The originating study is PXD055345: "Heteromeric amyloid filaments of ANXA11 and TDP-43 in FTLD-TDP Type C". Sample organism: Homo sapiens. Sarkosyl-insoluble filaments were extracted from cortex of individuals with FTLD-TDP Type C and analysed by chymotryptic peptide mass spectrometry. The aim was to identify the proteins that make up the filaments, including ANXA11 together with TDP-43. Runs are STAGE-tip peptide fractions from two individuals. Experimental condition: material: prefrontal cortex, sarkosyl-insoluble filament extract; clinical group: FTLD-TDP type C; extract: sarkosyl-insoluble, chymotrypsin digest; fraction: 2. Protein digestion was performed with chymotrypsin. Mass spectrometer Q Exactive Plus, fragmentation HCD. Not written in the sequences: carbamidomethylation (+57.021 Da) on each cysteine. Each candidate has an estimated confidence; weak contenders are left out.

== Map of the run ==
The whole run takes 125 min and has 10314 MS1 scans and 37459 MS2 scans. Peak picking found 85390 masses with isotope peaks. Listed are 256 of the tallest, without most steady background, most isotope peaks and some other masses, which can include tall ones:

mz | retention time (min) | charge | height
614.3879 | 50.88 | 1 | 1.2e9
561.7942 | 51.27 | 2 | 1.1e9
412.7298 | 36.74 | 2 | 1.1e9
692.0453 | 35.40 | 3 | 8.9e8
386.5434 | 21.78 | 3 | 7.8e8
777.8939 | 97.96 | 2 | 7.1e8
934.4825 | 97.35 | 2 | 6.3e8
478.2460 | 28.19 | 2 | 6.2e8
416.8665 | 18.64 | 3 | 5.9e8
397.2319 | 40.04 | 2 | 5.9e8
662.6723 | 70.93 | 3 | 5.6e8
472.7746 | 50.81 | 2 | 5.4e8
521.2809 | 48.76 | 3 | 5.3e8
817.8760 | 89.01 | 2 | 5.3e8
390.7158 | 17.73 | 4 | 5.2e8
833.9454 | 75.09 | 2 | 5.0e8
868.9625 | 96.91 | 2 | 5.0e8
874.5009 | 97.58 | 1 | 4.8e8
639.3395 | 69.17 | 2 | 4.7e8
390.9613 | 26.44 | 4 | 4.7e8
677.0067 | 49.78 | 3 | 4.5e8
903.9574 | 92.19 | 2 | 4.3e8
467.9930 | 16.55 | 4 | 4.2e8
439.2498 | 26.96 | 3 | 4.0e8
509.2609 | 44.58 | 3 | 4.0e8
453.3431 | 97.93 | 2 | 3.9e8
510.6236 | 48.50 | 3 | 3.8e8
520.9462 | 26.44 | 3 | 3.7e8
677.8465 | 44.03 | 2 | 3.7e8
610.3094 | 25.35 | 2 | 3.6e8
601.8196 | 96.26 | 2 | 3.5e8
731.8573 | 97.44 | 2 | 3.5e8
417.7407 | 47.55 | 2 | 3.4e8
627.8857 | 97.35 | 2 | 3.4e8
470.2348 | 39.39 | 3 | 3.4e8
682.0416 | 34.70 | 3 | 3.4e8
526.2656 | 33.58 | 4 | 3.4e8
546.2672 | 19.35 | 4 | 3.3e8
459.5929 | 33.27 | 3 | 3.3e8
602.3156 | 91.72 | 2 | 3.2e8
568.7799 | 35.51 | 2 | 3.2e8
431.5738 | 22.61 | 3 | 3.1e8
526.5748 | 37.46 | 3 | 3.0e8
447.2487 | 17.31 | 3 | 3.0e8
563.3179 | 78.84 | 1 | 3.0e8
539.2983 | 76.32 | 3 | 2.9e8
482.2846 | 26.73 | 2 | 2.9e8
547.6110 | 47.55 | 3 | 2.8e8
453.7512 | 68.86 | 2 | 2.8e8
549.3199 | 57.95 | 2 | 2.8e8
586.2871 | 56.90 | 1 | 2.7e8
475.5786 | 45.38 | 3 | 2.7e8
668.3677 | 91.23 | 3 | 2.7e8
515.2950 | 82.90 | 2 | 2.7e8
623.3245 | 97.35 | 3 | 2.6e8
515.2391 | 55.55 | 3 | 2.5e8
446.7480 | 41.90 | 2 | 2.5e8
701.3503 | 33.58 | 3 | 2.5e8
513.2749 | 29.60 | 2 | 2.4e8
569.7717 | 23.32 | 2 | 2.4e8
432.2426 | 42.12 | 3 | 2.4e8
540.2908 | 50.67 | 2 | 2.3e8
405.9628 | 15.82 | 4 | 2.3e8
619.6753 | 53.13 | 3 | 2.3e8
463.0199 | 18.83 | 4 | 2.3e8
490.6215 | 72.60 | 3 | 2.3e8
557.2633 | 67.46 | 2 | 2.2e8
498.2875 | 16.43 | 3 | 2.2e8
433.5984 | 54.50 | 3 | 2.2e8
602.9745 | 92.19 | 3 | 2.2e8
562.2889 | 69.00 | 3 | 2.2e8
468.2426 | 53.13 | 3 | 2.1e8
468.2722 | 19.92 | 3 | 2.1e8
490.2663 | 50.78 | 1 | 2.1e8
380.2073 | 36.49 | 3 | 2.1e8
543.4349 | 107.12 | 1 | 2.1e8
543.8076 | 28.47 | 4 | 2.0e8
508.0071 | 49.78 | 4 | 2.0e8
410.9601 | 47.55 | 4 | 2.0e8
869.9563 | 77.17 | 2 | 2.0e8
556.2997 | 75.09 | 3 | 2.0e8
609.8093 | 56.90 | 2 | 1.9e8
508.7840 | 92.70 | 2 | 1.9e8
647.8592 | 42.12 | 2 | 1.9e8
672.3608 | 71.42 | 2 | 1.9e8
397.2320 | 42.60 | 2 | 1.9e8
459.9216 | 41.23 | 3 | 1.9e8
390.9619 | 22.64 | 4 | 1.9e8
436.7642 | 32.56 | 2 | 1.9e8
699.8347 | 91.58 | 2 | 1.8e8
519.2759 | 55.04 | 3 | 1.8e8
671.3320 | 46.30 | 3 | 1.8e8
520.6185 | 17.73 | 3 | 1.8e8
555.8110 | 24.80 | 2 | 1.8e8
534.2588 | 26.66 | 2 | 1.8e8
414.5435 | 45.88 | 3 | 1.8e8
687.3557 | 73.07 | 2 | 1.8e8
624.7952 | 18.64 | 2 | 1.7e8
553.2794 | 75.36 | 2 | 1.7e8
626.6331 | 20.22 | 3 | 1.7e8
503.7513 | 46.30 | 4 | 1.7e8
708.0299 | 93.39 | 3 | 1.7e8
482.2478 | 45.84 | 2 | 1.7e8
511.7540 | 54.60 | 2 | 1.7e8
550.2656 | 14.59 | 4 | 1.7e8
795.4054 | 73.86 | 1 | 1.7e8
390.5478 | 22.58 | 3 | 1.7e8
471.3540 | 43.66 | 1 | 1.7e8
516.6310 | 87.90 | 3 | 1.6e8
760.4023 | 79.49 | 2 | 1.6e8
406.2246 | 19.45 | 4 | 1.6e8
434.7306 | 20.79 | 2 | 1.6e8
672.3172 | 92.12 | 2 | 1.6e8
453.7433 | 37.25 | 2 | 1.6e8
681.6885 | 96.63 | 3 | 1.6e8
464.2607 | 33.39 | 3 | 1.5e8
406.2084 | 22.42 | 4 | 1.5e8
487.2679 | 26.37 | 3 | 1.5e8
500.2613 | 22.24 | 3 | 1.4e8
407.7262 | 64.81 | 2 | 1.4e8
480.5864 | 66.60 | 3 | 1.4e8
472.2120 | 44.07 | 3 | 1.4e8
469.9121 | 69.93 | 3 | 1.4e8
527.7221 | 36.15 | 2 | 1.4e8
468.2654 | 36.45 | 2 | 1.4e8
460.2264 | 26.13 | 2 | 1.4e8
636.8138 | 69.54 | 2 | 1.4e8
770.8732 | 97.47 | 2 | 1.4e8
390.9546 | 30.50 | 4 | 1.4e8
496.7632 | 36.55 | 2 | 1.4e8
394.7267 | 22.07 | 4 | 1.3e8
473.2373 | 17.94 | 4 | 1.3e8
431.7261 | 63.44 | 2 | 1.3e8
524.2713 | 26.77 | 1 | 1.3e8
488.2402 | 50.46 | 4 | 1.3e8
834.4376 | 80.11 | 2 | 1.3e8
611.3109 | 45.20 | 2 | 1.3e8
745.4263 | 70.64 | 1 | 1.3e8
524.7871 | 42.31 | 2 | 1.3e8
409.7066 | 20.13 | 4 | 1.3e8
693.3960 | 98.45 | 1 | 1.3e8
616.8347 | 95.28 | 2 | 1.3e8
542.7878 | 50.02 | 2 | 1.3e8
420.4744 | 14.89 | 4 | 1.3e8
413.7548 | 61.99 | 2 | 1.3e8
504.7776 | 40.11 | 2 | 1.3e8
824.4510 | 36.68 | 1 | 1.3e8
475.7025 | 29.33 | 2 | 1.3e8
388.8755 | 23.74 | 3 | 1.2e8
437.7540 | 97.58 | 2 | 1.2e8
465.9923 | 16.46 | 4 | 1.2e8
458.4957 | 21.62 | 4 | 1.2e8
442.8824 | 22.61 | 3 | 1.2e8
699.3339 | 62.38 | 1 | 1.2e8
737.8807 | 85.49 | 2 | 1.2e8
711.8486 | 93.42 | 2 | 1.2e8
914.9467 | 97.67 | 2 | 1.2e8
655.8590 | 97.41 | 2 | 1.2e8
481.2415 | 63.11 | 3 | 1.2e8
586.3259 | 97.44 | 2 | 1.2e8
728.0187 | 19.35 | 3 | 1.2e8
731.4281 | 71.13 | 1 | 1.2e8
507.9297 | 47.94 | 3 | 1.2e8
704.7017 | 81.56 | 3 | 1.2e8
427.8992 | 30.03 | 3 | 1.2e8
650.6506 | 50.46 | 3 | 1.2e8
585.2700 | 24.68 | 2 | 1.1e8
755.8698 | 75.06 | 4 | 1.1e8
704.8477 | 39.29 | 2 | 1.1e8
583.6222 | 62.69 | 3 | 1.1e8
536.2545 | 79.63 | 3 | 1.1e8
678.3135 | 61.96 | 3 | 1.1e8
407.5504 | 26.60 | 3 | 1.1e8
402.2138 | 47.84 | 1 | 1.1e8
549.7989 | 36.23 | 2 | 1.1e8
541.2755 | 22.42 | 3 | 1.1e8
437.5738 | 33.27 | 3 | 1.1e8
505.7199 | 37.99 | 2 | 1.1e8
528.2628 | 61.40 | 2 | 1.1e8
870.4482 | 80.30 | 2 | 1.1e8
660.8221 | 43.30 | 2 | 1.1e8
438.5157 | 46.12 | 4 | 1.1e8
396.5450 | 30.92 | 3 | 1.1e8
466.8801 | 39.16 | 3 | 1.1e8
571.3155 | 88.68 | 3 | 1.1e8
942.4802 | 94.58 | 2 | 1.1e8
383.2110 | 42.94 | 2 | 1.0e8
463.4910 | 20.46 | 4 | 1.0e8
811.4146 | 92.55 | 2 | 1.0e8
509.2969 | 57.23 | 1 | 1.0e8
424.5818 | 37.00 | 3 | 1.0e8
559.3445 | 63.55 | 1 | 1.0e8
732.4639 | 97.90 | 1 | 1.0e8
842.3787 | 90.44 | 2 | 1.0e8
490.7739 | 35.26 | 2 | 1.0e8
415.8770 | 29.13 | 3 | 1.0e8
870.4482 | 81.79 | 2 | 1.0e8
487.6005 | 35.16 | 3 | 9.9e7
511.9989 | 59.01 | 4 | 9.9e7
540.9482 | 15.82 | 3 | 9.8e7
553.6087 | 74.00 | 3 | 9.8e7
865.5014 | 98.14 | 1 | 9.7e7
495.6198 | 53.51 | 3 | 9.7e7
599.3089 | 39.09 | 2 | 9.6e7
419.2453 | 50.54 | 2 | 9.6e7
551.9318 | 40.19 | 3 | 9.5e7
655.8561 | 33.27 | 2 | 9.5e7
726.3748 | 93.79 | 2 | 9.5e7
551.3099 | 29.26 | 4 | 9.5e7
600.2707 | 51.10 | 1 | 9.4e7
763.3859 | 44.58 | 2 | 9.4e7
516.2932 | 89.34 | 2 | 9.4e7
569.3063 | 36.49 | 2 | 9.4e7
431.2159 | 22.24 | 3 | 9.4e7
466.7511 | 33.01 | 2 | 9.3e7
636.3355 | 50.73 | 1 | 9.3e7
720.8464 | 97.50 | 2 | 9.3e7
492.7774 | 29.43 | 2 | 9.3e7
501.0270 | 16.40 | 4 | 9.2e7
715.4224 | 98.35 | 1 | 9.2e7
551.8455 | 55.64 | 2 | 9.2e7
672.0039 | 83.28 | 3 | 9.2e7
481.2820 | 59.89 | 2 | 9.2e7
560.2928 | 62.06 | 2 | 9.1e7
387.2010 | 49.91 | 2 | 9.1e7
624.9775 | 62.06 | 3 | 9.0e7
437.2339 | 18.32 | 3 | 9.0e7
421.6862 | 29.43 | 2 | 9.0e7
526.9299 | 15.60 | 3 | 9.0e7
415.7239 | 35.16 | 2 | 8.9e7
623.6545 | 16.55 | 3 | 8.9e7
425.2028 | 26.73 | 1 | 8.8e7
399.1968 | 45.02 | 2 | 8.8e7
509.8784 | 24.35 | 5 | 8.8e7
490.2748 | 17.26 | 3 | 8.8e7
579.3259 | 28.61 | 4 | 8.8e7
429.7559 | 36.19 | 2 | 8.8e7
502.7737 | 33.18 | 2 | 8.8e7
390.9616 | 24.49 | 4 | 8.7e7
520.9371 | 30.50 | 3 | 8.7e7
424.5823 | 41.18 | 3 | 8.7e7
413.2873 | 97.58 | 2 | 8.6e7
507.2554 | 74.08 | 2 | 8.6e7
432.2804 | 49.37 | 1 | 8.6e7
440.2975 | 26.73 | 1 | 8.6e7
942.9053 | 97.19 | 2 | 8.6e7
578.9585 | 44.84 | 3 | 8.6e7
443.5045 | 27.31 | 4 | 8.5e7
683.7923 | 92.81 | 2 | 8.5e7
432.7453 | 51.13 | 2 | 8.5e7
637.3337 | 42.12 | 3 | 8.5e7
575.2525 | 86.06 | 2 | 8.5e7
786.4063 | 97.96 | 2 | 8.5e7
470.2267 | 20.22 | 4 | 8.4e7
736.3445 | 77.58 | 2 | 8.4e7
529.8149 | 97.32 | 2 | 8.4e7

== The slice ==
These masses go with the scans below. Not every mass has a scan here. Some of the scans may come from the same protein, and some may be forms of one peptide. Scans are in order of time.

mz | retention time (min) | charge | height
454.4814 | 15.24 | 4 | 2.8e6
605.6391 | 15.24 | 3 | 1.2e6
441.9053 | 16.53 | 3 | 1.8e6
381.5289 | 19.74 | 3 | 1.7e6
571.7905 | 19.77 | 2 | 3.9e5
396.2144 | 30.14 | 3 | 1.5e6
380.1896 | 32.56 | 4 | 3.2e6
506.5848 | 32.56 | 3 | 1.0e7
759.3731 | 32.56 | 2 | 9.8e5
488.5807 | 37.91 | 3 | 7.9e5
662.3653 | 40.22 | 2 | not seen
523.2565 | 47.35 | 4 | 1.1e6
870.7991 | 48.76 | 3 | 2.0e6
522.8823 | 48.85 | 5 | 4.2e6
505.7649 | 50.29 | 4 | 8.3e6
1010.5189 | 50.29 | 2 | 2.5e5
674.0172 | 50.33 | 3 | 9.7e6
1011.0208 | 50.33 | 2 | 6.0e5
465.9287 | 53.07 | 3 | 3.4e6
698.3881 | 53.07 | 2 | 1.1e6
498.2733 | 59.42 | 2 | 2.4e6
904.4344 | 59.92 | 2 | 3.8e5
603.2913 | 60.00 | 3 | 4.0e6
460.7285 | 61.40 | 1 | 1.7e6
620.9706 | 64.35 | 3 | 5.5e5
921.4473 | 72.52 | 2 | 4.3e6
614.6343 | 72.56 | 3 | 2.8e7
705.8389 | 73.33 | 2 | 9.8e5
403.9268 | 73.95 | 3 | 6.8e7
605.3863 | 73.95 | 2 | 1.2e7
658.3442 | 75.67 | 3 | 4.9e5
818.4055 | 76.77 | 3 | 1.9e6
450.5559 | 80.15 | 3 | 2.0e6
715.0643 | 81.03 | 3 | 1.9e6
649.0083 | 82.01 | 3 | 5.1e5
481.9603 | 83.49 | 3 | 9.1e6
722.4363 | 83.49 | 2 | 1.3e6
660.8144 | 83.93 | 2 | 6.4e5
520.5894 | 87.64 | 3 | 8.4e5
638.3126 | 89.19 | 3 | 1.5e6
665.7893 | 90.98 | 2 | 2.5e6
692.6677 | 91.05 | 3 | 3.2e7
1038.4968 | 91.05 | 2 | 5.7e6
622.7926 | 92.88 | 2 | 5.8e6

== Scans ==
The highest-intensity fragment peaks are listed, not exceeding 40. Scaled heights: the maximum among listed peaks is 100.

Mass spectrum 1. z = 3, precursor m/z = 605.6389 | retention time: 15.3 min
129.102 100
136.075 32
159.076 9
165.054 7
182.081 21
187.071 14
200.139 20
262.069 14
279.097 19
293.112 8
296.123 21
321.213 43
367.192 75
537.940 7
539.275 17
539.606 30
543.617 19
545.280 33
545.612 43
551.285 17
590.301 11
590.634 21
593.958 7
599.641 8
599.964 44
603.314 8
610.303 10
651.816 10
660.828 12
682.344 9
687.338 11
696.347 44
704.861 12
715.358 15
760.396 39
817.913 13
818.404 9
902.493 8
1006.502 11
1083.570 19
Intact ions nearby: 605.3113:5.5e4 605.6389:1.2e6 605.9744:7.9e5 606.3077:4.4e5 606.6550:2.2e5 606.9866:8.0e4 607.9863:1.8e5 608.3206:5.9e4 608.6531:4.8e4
Ion assignments: 182.08: y1 +Y | 296.12: y2 +N | 715.36: y12++ | 543.62: y14+++ +AK | 187.07: b2 +GE | 610.30: b11++ | 660.83: b12++ +T | 696.35: b13++ +A | 760.40: b14++ +K | 279.10: y2-NH3 | 687.34: b13-H2O++ | 159.08: a2 | 599.96: precursor-NH3+++ | 136.08: Y immonium
Leading candidate: GEAKKAARDYETAKNY
Probability: 90%
Competing matches: none close

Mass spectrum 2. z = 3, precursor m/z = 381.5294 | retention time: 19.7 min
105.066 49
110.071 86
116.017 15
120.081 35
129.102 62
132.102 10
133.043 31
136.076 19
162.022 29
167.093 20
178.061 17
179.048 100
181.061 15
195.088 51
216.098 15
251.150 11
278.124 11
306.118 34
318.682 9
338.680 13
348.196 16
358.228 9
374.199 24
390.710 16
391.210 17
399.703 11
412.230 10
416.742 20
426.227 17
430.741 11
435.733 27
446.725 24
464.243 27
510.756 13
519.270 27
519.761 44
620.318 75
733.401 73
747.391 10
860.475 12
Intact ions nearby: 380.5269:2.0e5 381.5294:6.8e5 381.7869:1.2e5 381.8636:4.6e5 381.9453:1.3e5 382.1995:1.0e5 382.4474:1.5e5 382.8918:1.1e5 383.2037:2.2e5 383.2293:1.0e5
Ion assignments: 179.05: y1 +C | 519.27: y4 +RAI | 620.32: y5 +T | 733.40: y6 +L | 435.73: y7++ +H | 464.24: y8++ +G | 216.10: b2 +SQ | 390.71: b7++ | 426.23: b8++ +A | 519.76: y9-NH3++ | 167.09: GH-CO internal | 195.09: GH internal | 251.15: HL internal | 110.07: H immonium | 133.04: C(cam) immonium
Leading candidate: SQGHLTRAIC
Probability: 99%
Competing matches: none close

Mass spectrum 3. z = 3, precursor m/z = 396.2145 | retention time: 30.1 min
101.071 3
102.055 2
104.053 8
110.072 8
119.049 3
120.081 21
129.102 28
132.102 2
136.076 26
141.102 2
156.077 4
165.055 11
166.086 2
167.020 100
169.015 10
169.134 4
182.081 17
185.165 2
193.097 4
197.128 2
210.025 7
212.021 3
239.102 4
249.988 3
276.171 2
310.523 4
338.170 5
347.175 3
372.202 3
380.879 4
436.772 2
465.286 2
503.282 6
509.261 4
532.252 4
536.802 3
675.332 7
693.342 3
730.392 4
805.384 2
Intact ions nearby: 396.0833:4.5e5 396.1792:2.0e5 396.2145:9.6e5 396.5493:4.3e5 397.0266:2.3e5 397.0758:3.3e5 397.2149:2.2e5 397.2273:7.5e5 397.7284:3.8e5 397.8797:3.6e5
Ion assignments: 182.08: y1 +Y | 239.10: y2 +G | 276.17: b2 +FK | 503.28: b9++ | 104.05: M immonium | 120.08: F immonium | 136.08: Y immonium
Leading candidate: FKKGLKDMGY
Probability: 90%
Competing matches: none close

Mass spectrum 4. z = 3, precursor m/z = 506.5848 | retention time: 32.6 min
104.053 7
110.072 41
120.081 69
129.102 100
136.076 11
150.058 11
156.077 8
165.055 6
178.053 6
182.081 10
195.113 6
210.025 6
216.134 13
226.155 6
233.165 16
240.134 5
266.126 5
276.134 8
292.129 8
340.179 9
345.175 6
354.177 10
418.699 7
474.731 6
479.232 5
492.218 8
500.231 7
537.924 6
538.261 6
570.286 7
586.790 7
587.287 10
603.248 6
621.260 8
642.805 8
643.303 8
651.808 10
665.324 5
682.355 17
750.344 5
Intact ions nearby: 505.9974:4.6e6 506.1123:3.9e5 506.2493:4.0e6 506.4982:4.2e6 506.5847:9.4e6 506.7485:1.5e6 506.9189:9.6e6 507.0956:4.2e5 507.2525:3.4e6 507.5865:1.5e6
Ion assignments: 182.08: y1 +Y | 682.36: y5 | 474.73: y7++ +HE | 587.29: y10++ +GPA | 651.81: y11++ +E | 216.13: b2 +SK | 345.18: b3 +E | 570.29: b6 +GPA | 354.18: b7++ +H | 418.70: b8++ +E | 292.13: y2-H2O | 665.32: y5-NH3 | 642.81: y11-H2O++ | 226.16: PK internal | 276.13: FQ internal | 110.07: H immonium | 120.08: F immonium | 136.08: Y immonium | 643.30: y11-H2O++ iso1
Leading candidate: SKEGPAHEPKFQY
Probability: 99%
Competing matches: none close

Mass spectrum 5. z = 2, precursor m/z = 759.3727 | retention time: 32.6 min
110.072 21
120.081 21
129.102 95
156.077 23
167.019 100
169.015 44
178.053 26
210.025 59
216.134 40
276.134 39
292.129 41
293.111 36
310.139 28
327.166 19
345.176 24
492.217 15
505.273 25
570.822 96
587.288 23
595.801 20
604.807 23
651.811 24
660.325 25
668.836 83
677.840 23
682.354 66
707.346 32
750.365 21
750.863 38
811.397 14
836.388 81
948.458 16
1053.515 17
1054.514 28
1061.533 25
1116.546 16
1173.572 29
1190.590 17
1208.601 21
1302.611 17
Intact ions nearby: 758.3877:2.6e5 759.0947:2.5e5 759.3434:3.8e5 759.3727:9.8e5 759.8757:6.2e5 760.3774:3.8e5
Same neutral mass as scan 4, in a different charge state and at about the same time. Shared peaks include scan 4's b2, b3, y5, y10++ and y11++.
Ion assignments: 310.14: y2 +QY | 682.35: y5 +PKF | 811.40: y6 +E | 948.46: y7 +H | 1116.55: y9 +PA | 1173.57: y10 +G | 587.29: y10++ | 1302.61: y11 +E | 651.81: y11++ | 216.13: b2 +SK | 345.18: b3 +E | 707.35: b7 | 836.39: b8 +E | 1061.53: b10 +PK | 1208.60: b11 +F | 604.81: b11++ | 668.84: b12++ +Q | 292.13: y2-H2O | 293.11: y2-NH3 | 327.17: b3-H2O | 1190.59: b11-H2O | 595.80: b11-H2O++ | 660.33: b12-NH3++ | 750.37: precursor-H2O++ | 750.86: precursor-NH3++ | 276.13: FQ internal | 110.07: H immonium | 120.08: F immonium
Leading candidate: SKEGPAHEPKFQY
Probability: 99%
Competing matches: none close

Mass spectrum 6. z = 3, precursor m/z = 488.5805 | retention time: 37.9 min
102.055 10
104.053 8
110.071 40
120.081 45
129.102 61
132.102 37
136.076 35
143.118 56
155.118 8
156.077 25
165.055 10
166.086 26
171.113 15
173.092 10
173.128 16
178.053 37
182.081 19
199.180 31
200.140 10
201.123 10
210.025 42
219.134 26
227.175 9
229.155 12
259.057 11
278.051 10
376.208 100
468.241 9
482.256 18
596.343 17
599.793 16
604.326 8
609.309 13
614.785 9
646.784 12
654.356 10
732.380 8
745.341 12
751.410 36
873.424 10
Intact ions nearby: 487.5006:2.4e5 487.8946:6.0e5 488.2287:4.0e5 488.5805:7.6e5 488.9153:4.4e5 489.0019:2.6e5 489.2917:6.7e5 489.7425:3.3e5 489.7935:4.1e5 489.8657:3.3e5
Ion assignments: 132.10: y1 +L | 219.13: y2 +S | 745.34: b7 | 873.42: b8 +K | 201.12: y2-H2O | 614.79: b12-NH3++
Leading candidate: GTGNRCVKGDSLSL
Probability: 90%
Competing matches: none close

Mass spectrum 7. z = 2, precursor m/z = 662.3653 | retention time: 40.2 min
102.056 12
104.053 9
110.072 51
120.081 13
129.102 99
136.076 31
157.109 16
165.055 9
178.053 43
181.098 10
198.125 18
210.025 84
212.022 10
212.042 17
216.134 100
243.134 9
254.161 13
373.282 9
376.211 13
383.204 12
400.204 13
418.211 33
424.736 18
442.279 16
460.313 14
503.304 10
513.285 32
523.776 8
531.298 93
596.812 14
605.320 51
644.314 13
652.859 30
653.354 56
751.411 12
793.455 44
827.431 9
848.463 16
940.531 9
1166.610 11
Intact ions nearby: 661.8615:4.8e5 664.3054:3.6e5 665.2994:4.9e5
Ion assignments: 827.43: y7 | 940.53: y8 +L | 1166.61: y10 +PE | 254.16: b2 +RP | 383.20: b3 +E | 243.13: y2-NH3 | 513.29: y4-NH3 | 523.78: b9-NH3++ | 652.86: precursor-H2O++ | 653.35: precursor-NH3++ | 102.06: E immonium
Leading candidate: RPELPAERNQL via the M+1 peak
Probability: 75%
Competing matches: none close

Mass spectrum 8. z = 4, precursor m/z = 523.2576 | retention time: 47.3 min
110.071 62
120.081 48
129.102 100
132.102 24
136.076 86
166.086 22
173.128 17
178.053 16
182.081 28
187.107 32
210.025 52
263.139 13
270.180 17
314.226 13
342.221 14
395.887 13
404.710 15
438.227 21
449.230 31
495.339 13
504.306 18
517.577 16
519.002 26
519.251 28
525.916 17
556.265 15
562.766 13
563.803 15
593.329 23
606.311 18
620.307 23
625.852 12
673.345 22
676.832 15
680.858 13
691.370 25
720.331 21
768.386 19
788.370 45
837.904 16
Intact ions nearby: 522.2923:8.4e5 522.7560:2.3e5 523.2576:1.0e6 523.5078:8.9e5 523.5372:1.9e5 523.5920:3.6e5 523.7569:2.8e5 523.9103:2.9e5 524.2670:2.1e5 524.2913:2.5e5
Ion assignments: 166.09: y1 +F | 593.33: y10++ | 395.89: y10+++ | 673.35: y11++ +C | 449.23: y11+++ | 788.37: y13++ +N[Deamidated]D | 525.92: y13+++ | 837.90: y14++ +V | 519.00: precursor-NH3++++ | 110.07: H immonium | 120.08: F immonium | 519.25: precursor-NH3++++ iso1
Leading candidate: KGETVN[Deamidated]DCHAEIISRRGF
Probability: 85%
Competing matches: none close

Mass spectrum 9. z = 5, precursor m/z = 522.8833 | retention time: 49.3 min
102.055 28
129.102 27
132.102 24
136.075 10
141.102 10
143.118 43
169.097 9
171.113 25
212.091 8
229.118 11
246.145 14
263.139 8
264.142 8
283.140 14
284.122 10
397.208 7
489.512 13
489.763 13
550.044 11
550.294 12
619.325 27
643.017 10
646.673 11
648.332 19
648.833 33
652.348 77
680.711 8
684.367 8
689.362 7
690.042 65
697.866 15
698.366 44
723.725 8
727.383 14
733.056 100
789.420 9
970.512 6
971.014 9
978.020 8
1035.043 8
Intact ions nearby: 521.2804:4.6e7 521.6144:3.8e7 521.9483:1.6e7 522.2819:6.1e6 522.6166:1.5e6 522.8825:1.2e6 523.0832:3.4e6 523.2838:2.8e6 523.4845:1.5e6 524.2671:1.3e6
Ion assignments: 132.10: y1 +L | 246.15: y2 +N | 619.33: b16+++ | 978.02: b17++ +V | 652.35: b17+++ | 690.04: b18+++ +L | 733.06: b19+++ +E | 229.12: y2-NH3 | 397.21: y4-NH3 | 141.10: PA-CO internal | 169.10: PA internal | 283.14: PAN internal | 102.06: E immonium
Leading candidate: KEKSEKDLEQRRAAGEVLEPANL
Probability: 90%
Competing matches: none close

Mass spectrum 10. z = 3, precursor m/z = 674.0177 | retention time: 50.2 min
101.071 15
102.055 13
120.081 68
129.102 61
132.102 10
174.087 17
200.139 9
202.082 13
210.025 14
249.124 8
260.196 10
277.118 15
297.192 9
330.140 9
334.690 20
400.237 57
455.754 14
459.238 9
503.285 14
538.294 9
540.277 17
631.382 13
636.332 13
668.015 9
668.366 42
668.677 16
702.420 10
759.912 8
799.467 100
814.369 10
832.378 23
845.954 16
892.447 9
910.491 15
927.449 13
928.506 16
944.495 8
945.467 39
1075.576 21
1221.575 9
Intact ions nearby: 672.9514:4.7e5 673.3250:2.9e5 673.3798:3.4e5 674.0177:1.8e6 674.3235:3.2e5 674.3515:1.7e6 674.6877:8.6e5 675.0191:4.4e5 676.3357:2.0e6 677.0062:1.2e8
Ion assignments: 132.10: y1 +L | 260.20: y2 +K | 503.29: y5 +GGE | 631.38: y6 +K | 702.42: y7 +A | 799.47: y8 +P | 400.24: y8++ | 928.51: y9 +E | 1075.58: y10 +F | 538.29: y10++ | 759.91: y14++ | 845.95: y16++ +TA | 202.08: b2 +NS | 330.14: b3 +Q | 832.38: b8 | 945.47: b9 +I | 1221.58: b11 +FE | 910.49: y9-H2O | 455.75: y9-H2O++ | 944.50: y18-H2O++ | 814.37: b8-H2O | 927.45: b9-H2O | 174.09: a2 | 668.02: precursor-H2O+++ | 200.14: AK internal | 249.12: FE-CO internal | 277.12: FE internal | 297.19: PAK internal | 540.28: PAKGGE internal | 101.07: Q immonium | 102.06: E immonium | 120.08: F immonium
Leading candidate: NSQTAKDSIFEPAKGGEKL
Probability: 99%
Competing matches: none close

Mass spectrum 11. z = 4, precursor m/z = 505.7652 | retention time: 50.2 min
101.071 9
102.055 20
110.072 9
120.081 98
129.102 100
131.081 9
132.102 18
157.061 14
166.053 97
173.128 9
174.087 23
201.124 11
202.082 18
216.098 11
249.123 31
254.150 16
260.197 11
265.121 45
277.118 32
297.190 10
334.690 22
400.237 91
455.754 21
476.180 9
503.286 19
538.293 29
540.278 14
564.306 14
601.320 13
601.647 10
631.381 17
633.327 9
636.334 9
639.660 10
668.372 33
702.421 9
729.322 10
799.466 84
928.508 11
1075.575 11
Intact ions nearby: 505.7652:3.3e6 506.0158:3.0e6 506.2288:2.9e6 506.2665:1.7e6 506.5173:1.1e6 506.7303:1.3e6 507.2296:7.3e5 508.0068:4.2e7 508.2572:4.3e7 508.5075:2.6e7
Same neutral mass as scan 10, in a different charge state and at about the same time. Recurring here: that scan's y5, y6, y7, y8, y8++, y9, y10 and y10++.
Ion assignments: 132.10: y1 +L | 260.20: y2 +K | 503.29: y5 +GGE | 631.38: y6 +K | 702.42: y7 +A | 799.47: y8 +P | 400.24: y8++ | 928.51: y9 +E | 1075.58: y10 +F | 538.29: y10++ | 564.31: y16+++ | 202.08: b2 +NS | 455.75: y9-H2O++ | 174.09: a2 | 173.13: SI-CO internal | 201.12: SI internal | 216.10: SQ internal | 249.12: FE-CO internal | 277.12: FE internal | 297.19: PAK internal | 540.28: PAKGGE internal | 101.07: Q immonium | 102.06: E immonium | 120.08: F immonium
Leading candidate: NSQTAKDSIFEPAKGGEKL
Probability: 99%
Competing matches: none close

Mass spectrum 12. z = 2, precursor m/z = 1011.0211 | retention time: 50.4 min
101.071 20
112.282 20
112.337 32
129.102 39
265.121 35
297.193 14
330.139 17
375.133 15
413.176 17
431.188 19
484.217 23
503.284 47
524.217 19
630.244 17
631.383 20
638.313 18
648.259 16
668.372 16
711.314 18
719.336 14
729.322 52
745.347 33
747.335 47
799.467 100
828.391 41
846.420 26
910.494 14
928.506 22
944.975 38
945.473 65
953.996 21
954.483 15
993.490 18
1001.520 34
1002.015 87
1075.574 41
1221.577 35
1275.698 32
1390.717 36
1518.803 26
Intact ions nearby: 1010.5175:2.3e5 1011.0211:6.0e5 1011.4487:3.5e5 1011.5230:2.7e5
Ion assignments: 503.28: y5 | 631.38: y6 +K | 799.47: y8 +PA | 928.51: y9 +E | 1075.57: y10 +F | 1275.70: y12 +SI | 1390.72: y13 +D | 1518.80: y14 +K | 330.14: b3 +NSQ | 431.19: b4 +T | 745.35: b7 +AKD | 945.47: b9 +SI | 1221.58: b11 +FE | 944.98: b18++ | 910.49: y9-H2O | 413.18: b4-H2O | 484.22: b5-H2O | 1001.52: precursor-H2O++ | 1002.02: precursor-NH3++ | 297.19: PAK internal | 101.07: Q immonium
Leading candidate: NSQTAKDSIFEPAKGGEKL via the M+1 peak
Probability: 99%
Competing matches: none close

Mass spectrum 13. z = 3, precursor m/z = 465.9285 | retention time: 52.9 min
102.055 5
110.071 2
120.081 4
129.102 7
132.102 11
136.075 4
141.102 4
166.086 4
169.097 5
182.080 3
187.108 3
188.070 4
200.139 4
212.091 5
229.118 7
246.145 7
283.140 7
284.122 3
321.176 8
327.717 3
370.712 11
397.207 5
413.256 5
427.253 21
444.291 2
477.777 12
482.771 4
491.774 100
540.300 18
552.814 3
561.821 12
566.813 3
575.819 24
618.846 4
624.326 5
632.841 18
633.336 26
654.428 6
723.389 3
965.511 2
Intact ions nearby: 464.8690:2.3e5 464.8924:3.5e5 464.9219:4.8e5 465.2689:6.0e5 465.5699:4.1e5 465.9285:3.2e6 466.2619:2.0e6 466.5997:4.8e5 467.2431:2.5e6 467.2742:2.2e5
Relative to scan 9, the neutral mass is about 1214.62 Da lighter. The peaks in common include that scan's y1 and y2. Moved by the same mass, divided by the ion's charge: scan 9's b17++ to 370.71 (b7++ here).
Ion assignments: 132.10: y1 +L | 246.15: y2 +N | 321.18: b6++ | 370.71: b7++ +V | 427.25: b8++ +L | 491.77: b9++ +E | 540.30: b10++ +P | 575.82: b11++ +A | 632.84: b12++ +N | 229.12: y2-NH3 | 397.21: y4-NH3 | 624.33: b6-NH3 | 723.39: b7-NH3 | 965.51: b9-NH3 | 482.77: b9-H2O++ | 566.81: b11-H2O++ | 141.10: PA-CO internal | 169.10: PA internal | 283.14: PAN internal | 102.06: E immonium
Leading candidate: RRAAGEVLEPANL
Probability: 99%
Competing matches: none close

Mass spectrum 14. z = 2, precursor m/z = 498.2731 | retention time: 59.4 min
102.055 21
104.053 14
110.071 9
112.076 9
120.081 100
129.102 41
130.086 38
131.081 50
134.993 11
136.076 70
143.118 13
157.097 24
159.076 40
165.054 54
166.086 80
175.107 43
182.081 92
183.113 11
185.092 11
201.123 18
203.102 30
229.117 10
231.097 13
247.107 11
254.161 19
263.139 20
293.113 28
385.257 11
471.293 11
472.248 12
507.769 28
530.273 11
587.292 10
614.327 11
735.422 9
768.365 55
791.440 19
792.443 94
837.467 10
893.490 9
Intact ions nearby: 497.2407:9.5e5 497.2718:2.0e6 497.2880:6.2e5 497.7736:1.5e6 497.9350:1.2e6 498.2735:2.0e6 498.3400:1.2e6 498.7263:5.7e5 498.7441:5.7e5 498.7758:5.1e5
Ion assignments: 182.08: y1 +Y | 837.47: y7 | 159.08: b2 +SA | 471.29: b5 +AKL | 293.11: y2-H2O | 131.08: a2 | 102.06: E immonium | 136.08: Y immonium
Leading candidate: SAAKLLTEY
Probability: 70%
Competing matches: none close

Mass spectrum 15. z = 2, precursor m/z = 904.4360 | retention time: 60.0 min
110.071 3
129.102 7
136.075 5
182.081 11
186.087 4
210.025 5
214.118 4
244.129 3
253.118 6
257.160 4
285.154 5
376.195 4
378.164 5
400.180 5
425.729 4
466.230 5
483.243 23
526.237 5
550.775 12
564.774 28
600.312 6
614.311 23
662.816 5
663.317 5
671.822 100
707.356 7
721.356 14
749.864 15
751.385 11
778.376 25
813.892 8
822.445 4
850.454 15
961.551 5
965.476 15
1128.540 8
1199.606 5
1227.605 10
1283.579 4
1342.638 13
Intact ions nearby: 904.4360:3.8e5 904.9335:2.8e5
Ion assignments: 182.08: y1 +Y | 253.12: y2 +A | 466.23: y5 +VGG | 751.39: b6 | 850.45: b7 +V | 965.48: b8 +D | 483.24: b8++ | 1128.54: b9 +Y | 564.77: b9++ | 1227.61: b10 +V | 614.31: b10++ | 1342.64: b11 +D | 671.82: b11++ | 721.36: b12++ +V | 749.86: b13++ +G | 778.38: b14++ +G | 813.89: b15++ +A | 662.82: b11-H2O++ | 1199.61: a10 | 186.09: GGA internal | 214.12: VGG internal | 285.15: VGGA internal | 378.16: VDY internal | 110.07: H immonium | 136.08: Y immonium | 663.32: b11-H2O++ iso1
Leading candidate: TIRNEHVDYVDVGGAY
Probability: 99%
Competing matches: none close

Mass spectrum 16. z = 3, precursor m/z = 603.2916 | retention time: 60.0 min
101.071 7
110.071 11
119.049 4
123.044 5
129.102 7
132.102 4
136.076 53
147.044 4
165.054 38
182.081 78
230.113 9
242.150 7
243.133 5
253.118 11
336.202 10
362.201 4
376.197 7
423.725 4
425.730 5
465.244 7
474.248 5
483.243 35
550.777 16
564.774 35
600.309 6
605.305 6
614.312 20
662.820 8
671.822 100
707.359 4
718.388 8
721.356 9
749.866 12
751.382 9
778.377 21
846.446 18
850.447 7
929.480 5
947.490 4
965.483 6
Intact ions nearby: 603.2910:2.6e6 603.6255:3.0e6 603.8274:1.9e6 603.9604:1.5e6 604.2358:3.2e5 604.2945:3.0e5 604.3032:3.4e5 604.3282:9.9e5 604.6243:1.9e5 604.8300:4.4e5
The same neutral mass as scan 15, at another charge and at about the same time. The peaks in common include scan 15's b9++, b10++, b11++, b12++, b13++, b14++, y1 and y2.
Ion assignments: 182.08: y1 +Y | 253.12: y2 +A | 751.38: b6 | 376.20: b6++ | 850.45: b7 +V | 425.73: b7++ | 965.48: b8 +D | 483.24: b8++ | 564.77: b9++ +Y | 614.31: b10++ +V | 671.82: b11++ +D | 721.36: b12++ +V | 749.87: b13++ +G | 778.38: b14++ +G | 605.31: b10-H2O++ | 662.82: b11-H2O++ | 110.07: H immonium | 136.08: Y immonium
Leading candidate: TIRNEHVDYVDVGGAY
Probability: 99%
Competing matches: none close

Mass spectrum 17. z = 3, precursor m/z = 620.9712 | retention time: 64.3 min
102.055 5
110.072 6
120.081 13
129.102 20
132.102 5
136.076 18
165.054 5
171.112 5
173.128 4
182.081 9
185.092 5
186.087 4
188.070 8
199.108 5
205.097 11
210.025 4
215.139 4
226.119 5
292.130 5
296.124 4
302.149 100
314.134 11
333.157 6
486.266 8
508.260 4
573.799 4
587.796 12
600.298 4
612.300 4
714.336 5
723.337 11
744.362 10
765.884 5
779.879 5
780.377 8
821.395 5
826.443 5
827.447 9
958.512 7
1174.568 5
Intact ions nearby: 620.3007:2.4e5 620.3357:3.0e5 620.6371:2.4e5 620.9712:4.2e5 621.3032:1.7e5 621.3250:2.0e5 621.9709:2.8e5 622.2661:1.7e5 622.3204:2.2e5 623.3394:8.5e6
Ion assignments: 205.10: y1 +W | 302.15: y2 +P | 486.27: b4 | 587.80: b10++ | 744.36: b13++ +PTD | 779.88: b14++ +A | 171.11: PT-CO internal | 199.11: PT internal | 215.14: TI internal | 296.12: PTD-H2O internal | 314.13: PTD internal | 333.16: M[Oxidation]GK internal | 102.06: E immonium | 780.38: b14++ iso1
Leading candidate: RTIDNM[Oxidation]GKEIPTDAPW via the M+1 peak
Probability: 90%
Competing matches: none close

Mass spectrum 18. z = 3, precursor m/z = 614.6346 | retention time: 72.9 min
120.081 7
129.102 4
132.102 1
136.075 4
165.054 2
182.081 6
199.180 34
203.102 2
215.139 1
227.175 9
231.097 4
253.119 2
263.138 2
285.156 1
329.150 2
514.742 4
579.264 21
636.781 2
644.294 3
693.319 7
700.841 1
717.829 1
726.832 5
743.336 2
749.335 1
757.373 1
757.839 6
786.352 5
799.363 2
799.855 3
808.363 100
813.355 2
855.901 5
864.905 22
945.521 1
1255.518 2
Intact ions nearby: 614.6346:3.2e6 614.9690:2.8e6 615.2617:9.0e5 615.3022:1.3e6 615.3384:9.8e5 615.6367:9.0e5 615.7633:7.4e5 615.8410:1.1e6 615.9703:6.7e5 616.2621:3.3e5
Ion assignments: 182.08: y1 +Y | 329.15: y2 +F | 743.34: y5 +REE | 514.74: y7++ +RE | 579.26: y8++ +E | 636.78: y9++ +D | 693.32: y10++ +L | 757.84: y11++ +E | 808.36: y12++ +T | 864.91: y13++ +I | 227.18: b2 +II | 757.37: b12++ | 1255.52: y9-NH3 | 749.34: y11-NH3++ | 799.36: y12-H2O++ | 799.86: y12-NH3++ | 855.90: y13-H2O++ | 199.18: a2 | 203.10: TE-CO internal | 215.14: IT internal | 231.10: TE internal | 120.08: F immonium | 136.08: Y immonium
Leading candidate: IITELDEREREEFY
Probability: 99%
Competing matches: none close

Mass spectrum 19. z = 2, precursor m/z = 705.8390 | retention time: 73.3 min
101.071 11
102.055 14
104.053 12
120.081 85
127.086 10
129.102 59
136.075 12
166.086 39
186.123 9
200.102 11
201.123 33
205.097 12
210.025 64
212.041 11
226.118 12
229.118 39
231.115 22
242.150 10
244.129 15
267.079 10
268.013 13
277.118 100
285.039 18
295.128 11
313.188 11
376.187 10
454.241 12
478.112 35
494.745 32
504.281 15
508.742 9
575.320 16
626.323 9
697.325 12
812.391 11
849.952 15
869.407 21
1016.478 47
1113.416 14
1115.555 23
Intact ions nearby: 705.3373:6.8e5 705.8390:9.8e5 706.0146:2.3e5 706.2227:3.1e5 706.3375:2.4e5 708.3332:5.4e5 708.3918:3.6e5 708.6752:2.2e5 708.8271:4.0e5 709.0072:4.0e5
Ion assignments: 166.09: y1 +F | 295.13: y2 +E | 454.24: b5 | 626.32: b7 +AT | 812.39: b9 +GE | 869.41: b10 +G | 1016.48: b11 +F | 508.74: b11++ | 1115.56: b12 +V | 277.12: y2-H2O | 376.19: y3-H2O | 127.09: a2 | 186.12: GK internal | 201.12: VE-CO internal | 205.10: GF internal | 229.12: VE internal | 102.06: E immonium | 120.08: F immonium
Leading candidate: GPNGKATGEGFVEF via the M+1 peak
Probability: 99%
Competing matches: none close

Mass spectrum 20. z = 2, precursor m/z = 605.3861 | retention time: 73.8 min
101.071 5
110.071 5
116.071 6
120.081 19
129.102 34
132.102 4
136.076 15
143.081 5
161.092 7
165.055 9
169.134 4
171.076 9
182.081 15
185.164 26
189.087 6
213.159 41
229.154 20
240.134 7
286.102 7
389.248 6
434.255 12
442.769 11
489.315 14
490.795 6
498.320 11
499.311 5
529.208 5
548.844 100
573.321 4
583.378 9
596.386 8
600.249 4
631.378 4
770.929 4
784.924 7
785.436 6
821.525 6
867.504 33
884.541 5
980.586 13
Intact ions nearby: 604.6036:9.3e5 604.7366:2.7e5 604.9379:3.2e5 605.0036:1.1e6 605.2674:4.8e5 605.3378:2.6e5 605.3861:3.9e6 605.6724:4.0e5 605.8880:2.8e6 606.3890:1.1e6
Ion assignments: 132.10: y1 +L | 389.25: y3 +RT | 631.38: y5 +IE | 884.54: y7 +PR | 442.77: y7++ | 499.31: y8++ +I | 213.16: b2 +VI | 821.53: b7 | 489.32: b8++ +R | 867.50: y7-NH3 | 434.26: y7-NH3++ | 980.59: y8-NH3 | 490.80: y8-NH3++ | 185.16: a2 | 596.39: precursor-H2O++
Leading candidate: VIIPRIERTL
Probability: 99%
Competing matches: none close

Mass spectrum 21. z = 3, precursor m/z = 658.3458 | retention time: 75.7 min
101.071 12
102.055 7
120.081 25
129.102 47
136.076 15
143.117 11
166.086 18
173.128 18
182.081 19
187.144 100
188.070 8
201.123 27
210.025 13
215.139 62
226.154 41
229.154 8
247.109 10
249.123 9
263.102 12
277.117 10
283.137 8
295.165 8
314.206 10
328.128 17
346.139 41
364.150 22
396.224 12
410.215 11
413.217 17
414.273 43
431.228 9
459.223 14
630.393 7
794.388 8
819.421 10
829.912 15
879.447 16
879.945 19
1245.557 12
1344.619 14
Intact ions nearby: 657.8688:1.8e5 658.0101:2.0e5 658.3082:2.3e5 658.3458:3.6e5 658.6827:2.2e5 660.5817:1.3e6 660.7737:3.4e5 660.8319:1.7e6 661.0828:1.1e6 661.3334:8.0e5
Ion assignments: 414.27: y4 | 794.39: y14++ | 829.91: y15++ +A | 879.45: y16++ +V | 215.14: b2 +TL | 314.21: b3 +V | 187.14: a2 | 102.06: E immonium | 879.95: y16++ iso1
Leading candidate: TLVADVNADRNM[Oxidation]EIPKGL via the M+1 peak
Probability: 60%
Competing matches: none close

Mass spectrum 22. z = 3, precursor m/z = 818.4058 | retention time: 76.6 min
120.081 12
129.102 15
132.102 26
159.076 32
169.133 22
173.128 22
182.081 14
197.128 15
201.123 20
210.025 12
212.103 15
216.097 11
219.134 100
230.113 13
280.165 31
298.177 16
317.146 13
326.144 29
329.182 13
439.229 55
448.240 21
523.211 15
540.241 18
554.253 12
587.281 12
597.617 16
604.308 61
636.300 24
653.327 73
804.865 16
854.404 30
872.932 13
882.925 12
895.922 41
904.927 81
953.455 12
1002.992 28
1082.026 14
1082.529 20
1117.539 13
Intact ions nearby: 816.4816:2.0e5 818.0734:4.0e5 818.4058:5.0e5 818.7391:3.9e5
Ion assignments: 132.10: y1 +L | 219.13: y2 +S | 448.24: y5 +TGA | 804.87: b14++ | 854.40: b15++ +V | 904.93: b16++ +T | 953.46: b17++ +P | 1002.99: b18++ +V | 1082.03: b20++ +TG | 1117.54: b21++ +A | 201.12: y2-H2O | 329.18: y4-H2O | 882.93: y17-NH3++ | 653.33: b6-H2O | 895.92: b16-H2O++ | 159.08: TG internal | 169.13: PV-CO internal | 197.13: PV internal | 212.10: TGA-H2O internal | 216.10: GAS internal | 230.11: TGA internal | 280.17: VTP-H2O internal | 298.18: VTP internal | 317.15: TGAS internal | 120.08: F immonium | 1082.53: b20++ iso1
Leading candidate: IGENEKAERM[Oxidation]GFTEVTPVTGASL via the M+1 peak
Probability: 90%
Competing matches: none close

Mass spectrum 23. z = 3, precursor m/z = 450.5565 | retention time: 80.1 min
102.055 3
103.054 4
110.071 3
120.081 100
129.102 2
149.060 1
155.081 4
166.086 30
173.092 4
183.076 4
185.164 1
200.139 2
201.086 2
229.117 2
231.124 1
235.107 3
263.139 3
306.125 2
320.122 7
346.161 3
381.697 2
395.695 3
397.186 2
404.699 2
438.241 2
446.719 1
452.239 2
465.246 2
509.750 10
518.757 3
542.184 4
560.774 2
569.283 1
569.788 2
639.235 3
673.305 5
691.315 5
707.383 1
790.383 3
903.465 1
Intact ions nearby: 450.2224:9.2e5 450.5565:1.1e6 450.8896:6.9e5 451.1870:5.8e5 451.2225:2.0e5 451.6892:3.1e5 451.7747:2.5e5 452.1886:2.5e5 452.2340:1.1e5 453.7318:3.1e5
Ion assignments: 166.09: y1 +F | 201.09: b2 +EA | 404.70: b7++ | 518.76: b9++ +ID | 183.08: b2-H2O | 691.32: b6-H2O | 346.16: b6-H2O++ | 790.38: b7-H2O | 395.70: b7-H2O++ | 903.47: b8-H2O | 452.24: b8-H2O++ | 509.75: b9-H2O++ | 102.06: a1 | 173.09: a2 | 229.12: ID internal | 465.25: HVID internal | 110.07: H immonium | 120.08: F immonium
Leading candidate: EAENKHVIDFF via the M+1 peak
Probability: 90%
Competing matches: none close

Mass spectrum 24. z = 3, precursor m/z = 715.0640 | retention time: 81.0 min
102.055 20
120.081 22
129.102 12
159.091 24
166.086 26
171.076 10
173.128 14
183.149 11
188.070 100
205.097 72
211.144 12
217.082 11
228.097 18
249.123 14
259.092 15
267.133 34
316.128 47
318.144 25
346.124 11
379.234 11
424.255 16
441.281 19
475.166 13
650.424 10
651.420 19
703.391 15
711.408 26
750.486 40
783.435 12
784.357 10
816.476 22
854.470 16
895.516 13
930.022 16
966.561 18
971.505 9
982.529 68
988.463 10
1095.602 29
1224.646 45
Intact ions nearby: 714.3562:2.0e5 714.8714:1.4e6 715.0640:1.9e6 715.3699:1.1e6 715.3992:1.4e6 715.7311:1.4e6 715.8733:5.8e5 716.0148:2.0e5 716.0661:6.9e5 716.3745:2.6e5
Ion assignments: 166.09: y1 +F | 267.13: y2 +T | 783.44: b7 | 854.47: b8 +A | 982.53: b9 +Q | 711.41: b13++ | 816.48: b15++ +PL | 895.52: b17++ +TG | 249.12: y2-H2O | 930.02: b18-H2O++ | 650.42: PKTLPL internal | 102.06: E immonium | 120.08: F immonium
Leading candidate: LLSRSPEAQPKTLPLTGSTF
Probability: 90%
Competing matches: none close

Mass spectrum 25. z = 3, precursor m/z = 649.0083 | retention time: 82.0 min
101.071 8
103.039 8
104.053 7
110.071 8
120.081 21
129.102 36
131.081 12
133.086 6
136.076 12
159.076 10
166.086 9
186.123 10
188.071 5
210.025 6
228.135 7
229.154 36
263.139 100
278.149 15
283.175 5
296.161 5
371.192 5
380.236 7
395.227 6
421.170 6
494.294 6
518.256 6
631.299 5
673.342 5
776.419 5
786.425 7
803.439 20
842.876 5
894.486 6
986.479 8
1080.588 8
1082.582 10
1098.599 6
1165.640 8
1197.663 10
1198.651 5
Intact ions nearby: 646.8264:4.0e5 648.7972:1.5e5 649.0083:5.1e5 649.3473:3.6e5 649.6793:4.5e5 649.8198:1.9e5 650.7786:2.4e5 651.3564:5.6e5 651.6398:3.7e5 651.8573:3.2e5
Ion assignments: 166.09: y1 +F | 263.14: y2 +P | 159.08: b2 +AS | 518.26: b6 | 1082.58: b12 | 131.08: a2 | 283.18: GKP internal | 101.07: Q immonium | 104.05: M immonium | 120.08: F immonium
Leading candidate: ASSSGKPGPTVIKVQNMPF
Probability: 90%
Competing matches: none close

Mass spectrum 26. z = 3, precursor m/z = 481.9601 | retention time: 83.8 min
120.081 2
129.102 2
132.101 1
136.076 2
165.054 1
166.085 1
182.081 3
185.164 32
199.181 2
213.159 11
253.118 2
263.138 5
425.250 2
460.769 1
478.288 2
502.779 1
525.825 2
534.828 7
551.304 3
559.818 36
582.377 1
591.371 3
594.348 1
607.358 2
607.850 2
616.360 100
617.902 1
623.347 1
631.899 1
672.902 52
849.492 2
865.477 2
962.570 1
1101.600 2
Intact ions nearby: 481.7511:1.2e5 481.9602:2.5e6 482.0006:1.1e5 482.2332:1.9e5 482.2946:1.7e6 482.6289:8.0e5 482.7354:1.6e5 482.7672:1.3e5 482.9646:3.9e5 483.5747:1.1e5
Against scan 20, the neutral mass is about 234.10 Da heavier. Recurring here: scan 20's b2. Shifted by that mass, divided by the ion's charge: that scan's y3 to 623.35 (y5 here), y5 to 865.48 (y7 here), y7++ to 559.82 (y9++ here), y8++ to 616.36 (y10++ here).
Ion assignments: 182.08: y1 +Y | 253.12: y2 +A | 623.35: y5 +RTL | 865.48: y7 +IE | 559.82: y9++ +PR | 616.36: y10++ +I | 672.90: y11++ +I | 213.16: b2 +VI | 631.90: b11++ | 502.78: y8-NH3++ | 1101.60: y9-NH3 | 551.30: y9-NH3++ | 607.36: y10-H2O++ | 607.85: y10-NH3++ | 185.16: a2 | 136.08: Y immonium
Leading candidate: VIIPRIERTLAY
Probability: 99%
Competing matches: none close

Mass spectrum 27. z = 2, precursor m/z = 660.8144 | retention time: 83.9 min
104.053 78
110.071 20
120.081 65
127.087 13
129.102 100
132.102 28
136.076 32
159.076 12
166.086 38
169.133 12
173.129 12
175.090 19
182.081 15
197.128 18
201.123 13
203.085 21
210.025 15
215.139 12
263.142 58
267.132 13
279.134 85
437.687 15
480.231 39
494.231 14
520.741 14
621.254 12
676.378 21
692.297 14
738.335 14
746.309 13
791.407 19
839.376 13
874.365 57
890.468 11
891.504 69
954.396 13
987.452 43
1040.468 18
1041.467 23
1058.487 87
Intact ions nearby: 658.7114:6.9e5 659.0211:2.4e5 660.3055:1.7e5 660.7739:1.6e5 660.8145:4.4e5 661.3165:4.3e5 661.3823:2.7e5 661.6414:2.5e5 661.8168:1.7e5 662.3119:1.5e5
Ion assignments: 132.10: y1 +L | 263.14: y2 +M | 159.08: b2 +TG | 746.31: b7 | 874.37: b8 +Q | 437.69: b8++ | 987.45: b9 +I | 1058.49: b10 +A | 1040.47: b10-H2O | 1041.47: b10-NH3 | 520.74: b10-H2O++ | 175.09: AM-CO internal | 203.09: AM internal | 494.23: HDQI internal | 104.05: M immonium | 110.07: H immonium | 120.08: F immonium
Leading candidate: TGSTFHDQIAML
Probability: 99%
Competing matches: none close

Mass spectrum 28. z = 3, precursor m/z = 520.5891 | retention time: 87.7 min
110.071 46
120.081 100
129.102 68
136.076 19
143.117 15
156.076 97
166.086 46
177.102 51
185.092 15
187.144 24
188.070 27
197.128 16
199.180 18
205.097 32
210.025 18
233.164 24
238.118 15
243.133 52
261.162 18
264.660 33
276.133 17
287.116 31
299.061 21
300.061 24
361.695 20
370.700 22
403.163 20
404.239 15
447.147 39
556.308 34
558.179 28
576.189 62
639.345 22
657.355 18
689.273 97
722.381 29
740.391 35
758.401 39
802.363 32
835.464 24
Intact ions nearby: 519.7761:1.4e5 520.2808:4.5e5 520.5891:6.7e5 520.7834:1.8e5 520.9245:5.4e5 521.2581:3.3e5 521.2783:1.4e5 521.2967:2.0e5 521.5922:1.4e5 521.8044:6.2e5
Ion assignments: 156.08: y1 +H | 287.12: y2 +M | 447.15: y3 +C | 576.19: y4 +E | 689.27: y5 +L | 802.36: y6 +L | 556.31: b6 | 657.36: b7 +T | 758.40: b8 +T | 558.18: y4-H2O | 639.35: b7-H2O | 740.39: b8-H2O | 370.70: b8-H2O++ | 185.09: SP internal | 197.13: PV internal | 243.13: LE internal | 403.16: LEC internal | 110.07: H immonium
Leading candidate: SGKSPVTTLLECMH
Probability: 99%
Competing matches: none close

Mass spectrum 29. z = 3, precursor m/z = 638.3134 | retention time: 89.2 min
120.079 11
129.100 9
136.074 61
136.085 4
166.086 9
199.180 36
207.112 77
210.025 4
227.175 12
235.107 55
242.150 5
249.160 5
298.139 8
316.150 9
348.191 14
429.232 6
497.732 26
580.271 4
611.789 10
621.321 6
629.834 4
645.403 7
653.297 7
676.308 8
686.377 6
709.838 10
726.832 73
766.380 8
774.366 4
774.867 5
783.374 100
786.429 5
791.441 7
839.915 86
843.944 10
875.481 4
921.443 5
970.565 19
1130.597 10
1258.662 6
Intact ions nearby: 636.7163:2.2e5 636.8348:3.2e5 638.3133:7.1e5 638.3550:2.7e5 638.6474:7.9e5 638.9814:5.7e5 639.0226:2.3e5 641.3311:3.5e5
Ion assignments: 166.09: y1 +F | 580.27: y4 +REE | 497.73: y7++ +ERE | 611.79: y9++ +LD | 676.31: y10++ +E | 726.83: y11++ +T | 783.37: y12++ +I | 839.92: y13++ +I | 921.44: y14++ +Y | 235.11: b2 +AY | 348.19: b3 +I | 774.37: y12-H2O++ | 774.87: y12-NH3++ | 207.11: a2 | 199.18: II-CO internal | 227.18: II internal | 120.08: F immonium | 136.07: Y immonium
Leading candidate: AYIITELDEREREEF
Probability: 99%
Competing matches: none close

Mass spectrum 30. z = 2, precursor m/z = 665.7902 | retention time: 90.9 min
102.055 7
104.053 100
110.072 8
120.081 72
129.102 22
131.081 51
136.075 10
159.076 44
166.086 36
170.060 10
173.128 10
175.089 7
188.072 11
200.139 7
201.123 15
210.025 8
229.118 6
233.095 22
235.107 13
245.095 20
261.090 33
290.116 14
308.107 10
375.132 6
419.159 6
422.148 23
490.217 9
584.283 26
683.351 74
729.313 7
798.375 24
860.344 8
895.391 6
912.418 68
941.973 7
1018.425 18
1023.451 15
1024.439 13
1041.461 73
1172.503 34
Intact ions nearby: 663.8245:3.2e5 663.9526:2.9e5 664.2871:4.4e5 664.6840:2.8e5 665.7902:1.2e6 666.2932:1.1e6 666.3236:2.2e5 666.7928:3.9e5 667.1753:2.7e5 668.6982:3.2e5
Ion assignments: 166.09: y1 +F | 584.28: y4 +RDF | 683.35: y5 +V | 798.38: y6 +D | 912.42: y7 +N | 1041.46: y8 +E | 1172.50: y9 +M | 159.08: b2 +SA | 290.12: b3 +M | 419.16: b4 +E | 1018.43: b9 | 895.39: y7-NH3 | 1023.45: y8-H2O | 1024.44: y8-NH3 | 131.08: a2 | 233.10: ME-CO internal | 261.09: ME internal | 375.13: MEN internal | 102.06: E immonium | 104.05: M immonium | 120.08: F immonium
Leading candidate: SAMENDVRDFF
Probability: 99%
Competing matches: none close

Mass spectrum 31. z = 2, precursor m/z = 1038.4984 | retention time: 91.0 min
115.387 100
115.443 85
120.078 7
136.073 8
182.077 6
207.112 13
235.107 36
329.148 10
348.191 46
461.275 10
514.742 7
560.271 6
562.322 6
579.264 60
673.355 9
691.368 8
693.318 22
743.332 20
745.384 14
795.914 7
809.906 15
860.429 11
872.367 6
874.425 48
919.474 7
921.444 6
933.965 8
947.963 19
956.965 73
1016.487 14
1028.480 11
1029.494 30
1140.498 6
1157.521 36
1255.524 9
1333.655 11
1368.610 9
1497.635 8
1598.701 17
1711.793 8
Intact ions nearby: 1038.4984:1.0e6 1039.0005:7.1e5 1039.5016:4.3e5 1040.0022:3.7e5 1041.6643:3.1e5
Compared with scan 29, this peptide measures about 163.06 Da heavier. Recurring here: scan 29's b2 and b3. Moved by the same mass, divided by the ion's charge: that scan's y1 to 329.15 (y2 here), y4 to 743.33 (y5 here), y7++ to 579.26 (y8++ here), y9++ to 693.32 (y10++ here), y13++ to 921.44 (y14++ here).
Ion assignments: 329.15: y2 +FY | 743.33: y5 +REE | 872.37: y6 +E | 1028.48: y7 +R | 1157.52: y8 +E | 579.26: y8++ | 693.32: y10++ +LD | 921.44: y14++ | 235.11: b2 +AY | 348.19: b3 +I | 461.28: b4 +I | 562.32: b5 +T | 691.37: b6 +E | 919.47: b8 +LD | 1333.66: b11 +ERE | 745.38: b12++ +R | 809.91: b13++ +E | 874.43: b14++ +E | 947.96: b15++ +F | 1140.50: y8-NH3 | 1255.52: y9-NH3 | 1368.61: y10-NH3 | 1497.64: y11-NH3 | 1598.70: y12-NH3 | 1711.79: y13-NH3 | 673.36: b6-H2O | 207.11: a2 | 1029.49: precursor-H2O++ | 120.08: F immonium
Leading candidate: AYIITELDEREREEFY
Probability: 98%
Competing matches: none close

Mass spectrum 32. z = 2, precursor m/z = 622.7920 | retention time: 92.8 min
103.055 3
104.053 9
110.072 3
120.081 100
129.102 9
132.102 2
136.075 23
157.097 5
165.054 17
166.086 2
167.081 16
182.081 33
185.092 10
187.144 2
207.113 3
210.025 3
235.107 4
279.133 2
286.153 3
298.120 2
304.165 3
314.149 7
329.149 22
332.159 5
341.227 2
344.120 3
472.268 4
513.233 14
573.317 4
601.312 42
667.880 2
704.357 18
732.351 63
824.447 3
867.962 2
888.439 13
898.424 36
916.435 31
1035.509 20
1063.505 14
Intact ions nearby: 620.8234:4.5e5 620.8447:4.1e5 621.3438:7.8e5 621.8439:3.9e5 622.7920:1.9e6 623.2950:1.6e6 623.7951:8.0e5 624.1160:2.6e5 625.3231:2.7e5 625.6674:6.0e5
Ion assignments: 182.08: y1 +Y | 329.15: y2 +F | 513.23: y4 +PS | 341.23: b3 +RAI | 472.27: b4 +M | 601.31: b5 +E | 732.35: b6 +M | 916.44: b8 +PS | 1063.51: b9 +F | 898.42: b8-H2O | 573.32: a5 | 704.36: a6 | 888.44: a8 | 1035.51: a9 | 157.10: PS-CO internal | 167.08: PS-H2O internal | 185.09: PS internal | 207.11: SF-CO internal | 235.11: SF internal | 314.15: PSF-H2O internal | 332.16: PSF internal | 104.05: M immonium | 120.08: F immonium | 136.08: Y immonium
Leading candidate: RAIMEMPSFY
Probability: 99%
Competing matches: none close

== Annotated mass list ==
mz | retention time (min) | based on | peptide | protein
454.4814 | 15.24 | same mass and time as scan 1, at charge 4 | GEAKKAARDYETAKNY | ADAR
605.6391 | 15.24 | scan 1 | GEAKKAARDYETAKNY | ADAR
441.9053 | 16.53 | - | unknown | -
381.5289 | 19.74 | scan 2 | SQGHLTRAIC | ADAR
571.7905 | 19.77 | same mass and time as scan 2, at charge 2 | SQGHLTRAIC | ADAR
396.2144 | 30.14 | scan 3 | FKKGLKDMGY | ADAR
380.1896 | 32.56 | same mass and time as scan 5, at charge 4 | SKEGPAHEPKFQY | ADAR
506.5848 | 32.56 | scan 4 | SKEGPAHEPKFQY | ADAR
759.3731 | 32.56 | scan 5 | SKEGPAHEPKFQY | ADAR
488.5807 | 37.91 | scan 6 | GTGNRCVKGDSLSL | ADAR
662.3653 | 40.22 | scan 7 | RPELPAERNQL via the M+1 peak (uncertain) | MAOA, if the peptide is right
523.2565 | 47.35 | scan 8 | KGETVN[Deamidated]DCHAEIISRRGF | ADAR
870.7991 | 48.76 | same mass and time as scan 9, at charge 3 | KEKSEKDLEQRRAAGEVLEPANL | ATP6V1D
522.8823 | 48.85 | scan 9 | KEKSEKDLEQRRAAGEVLEPANL | ATP6V1D
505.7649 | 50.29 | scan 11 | NSQTAKDSIFEPAKGGEKL | ADAR
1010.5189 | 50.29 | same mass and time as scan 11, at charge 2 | NSQTAKDSIFEPAKGGEKL | ADAR
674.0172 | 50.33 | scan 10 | NSQTAKDSIFEPAKGGEKL | ADAR
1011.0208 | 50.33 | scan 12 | NSQTAKDSIFEPAKGGEKL via the M+1 peak | ADAR
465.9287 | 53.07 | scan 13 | RRAAGEVLEPANL | ATP6V1D
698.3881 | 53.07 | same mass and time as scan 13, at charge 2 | RRAAGEVLEPANL | ATP6V1D
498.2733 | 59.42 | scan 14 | SAAKLLTEY (uncertain) | MAOA, if the peptide is right
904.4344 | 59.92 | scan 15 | TIRNEHVDYVDVGGAY | MAOA
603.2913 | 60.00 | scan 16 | TIRNEHVDYVDVGGAY | MAOA
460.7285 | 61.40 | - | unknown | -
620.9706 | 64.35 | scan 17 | RTIDNM[Oxidation]GKEIPTDAPW via the M+1 peak | MAOA
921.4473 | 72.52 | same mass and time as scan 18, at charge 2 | IITELDEREREEFY | ATP6V1D
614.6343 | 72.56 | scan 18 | IITELDEREREEFY | ATP6V1D
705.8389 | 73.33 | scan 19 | GPNGKATGEGFVEF via the M+1 peak | RBM12
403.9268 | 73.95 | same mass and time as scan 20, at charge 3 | VIIPRIERTL | ATP6V1D
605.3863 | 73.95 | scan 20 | VIIPRIERTL | ATP6V1D
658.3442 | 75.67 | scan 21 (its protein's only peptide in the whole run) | TLVADVNADRNM[Oxidation]EIPKGL via the M+1 peak (uncertain) | IFI16, if the peptide is right (rests on one peptide)
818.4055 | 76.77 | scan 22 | IGENEKAERM[Oxidation]GFTEVTPVTGASL via the M+1 peak | ADAR
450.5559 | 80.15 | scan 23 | EAENKHVIDFF via the M+1 peak | RBM12
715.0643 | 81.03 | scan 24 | LLSRSPEAQPKTLPLTGSTF | ADAR
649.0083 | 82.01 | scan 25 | ASSSGKPGPTVIKVQNMPF | RBM12
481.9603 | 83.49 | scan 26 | VIIPRIERTLAY | ATP6V1D
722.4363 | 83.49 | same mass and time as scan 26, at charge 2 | VIIPRIERTLAY | ATP6V1D
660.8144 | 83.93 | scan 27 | TGSTFHDQIAML | ADAR
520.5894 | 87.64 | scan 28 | SGKSPVTTLLECMH | ADAR
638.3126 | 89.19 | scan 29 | AYIITELDEREREEF | ATP6V1D
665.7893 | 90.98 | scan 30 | SAMENDVRDFF | RBM12
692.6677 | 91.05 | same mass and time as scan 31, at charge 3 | AYIITELDEREREEFY | ATP6V1D
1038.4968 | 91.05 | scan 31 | AYIITELDEREREEFY | ATP6V1D
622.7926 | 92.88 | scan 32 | RAIMEMPSFY | ADAR

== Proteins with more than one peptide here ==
- Scans 1, 2, 3, 4, 5, 6, 8, 10, 11, 12, 22, 24, 27, 28 and 32: 12 peptides of Double-stranded RNA-specific adenosine deaminase (ADAR, P55265). These scans cover residues 474-483, 611-624, 636-648, 793-815, 821-847, 888-919, 931-949, 1072-1081 and 1183-1208 of its 1226 residues.
- Scans 9, 13, 18, 20, 26, 29 and 31: 7 peptides of V-type proton ATPase subunit D (ATP6V1D, Q9Y5K8). These scans cover residues 175-200 and 213-235 of its 247 residues.
- Scans 15, 16 and 17: 2 peptides of Amine oxidase [flavin-containing] A (MAOA, P21397). These scans cover residues 54-69 and 129-144 of its 527 residues. Scans 7 and 14 may belong here too.
- Scans 19, 23, 25 and 30: 4 peptides of RNA-binding protein 12 (RBM12, Q9NTZ6). These scans cover residues 314-324, 440-450, 465-478 and 847-865 of its 932 residues.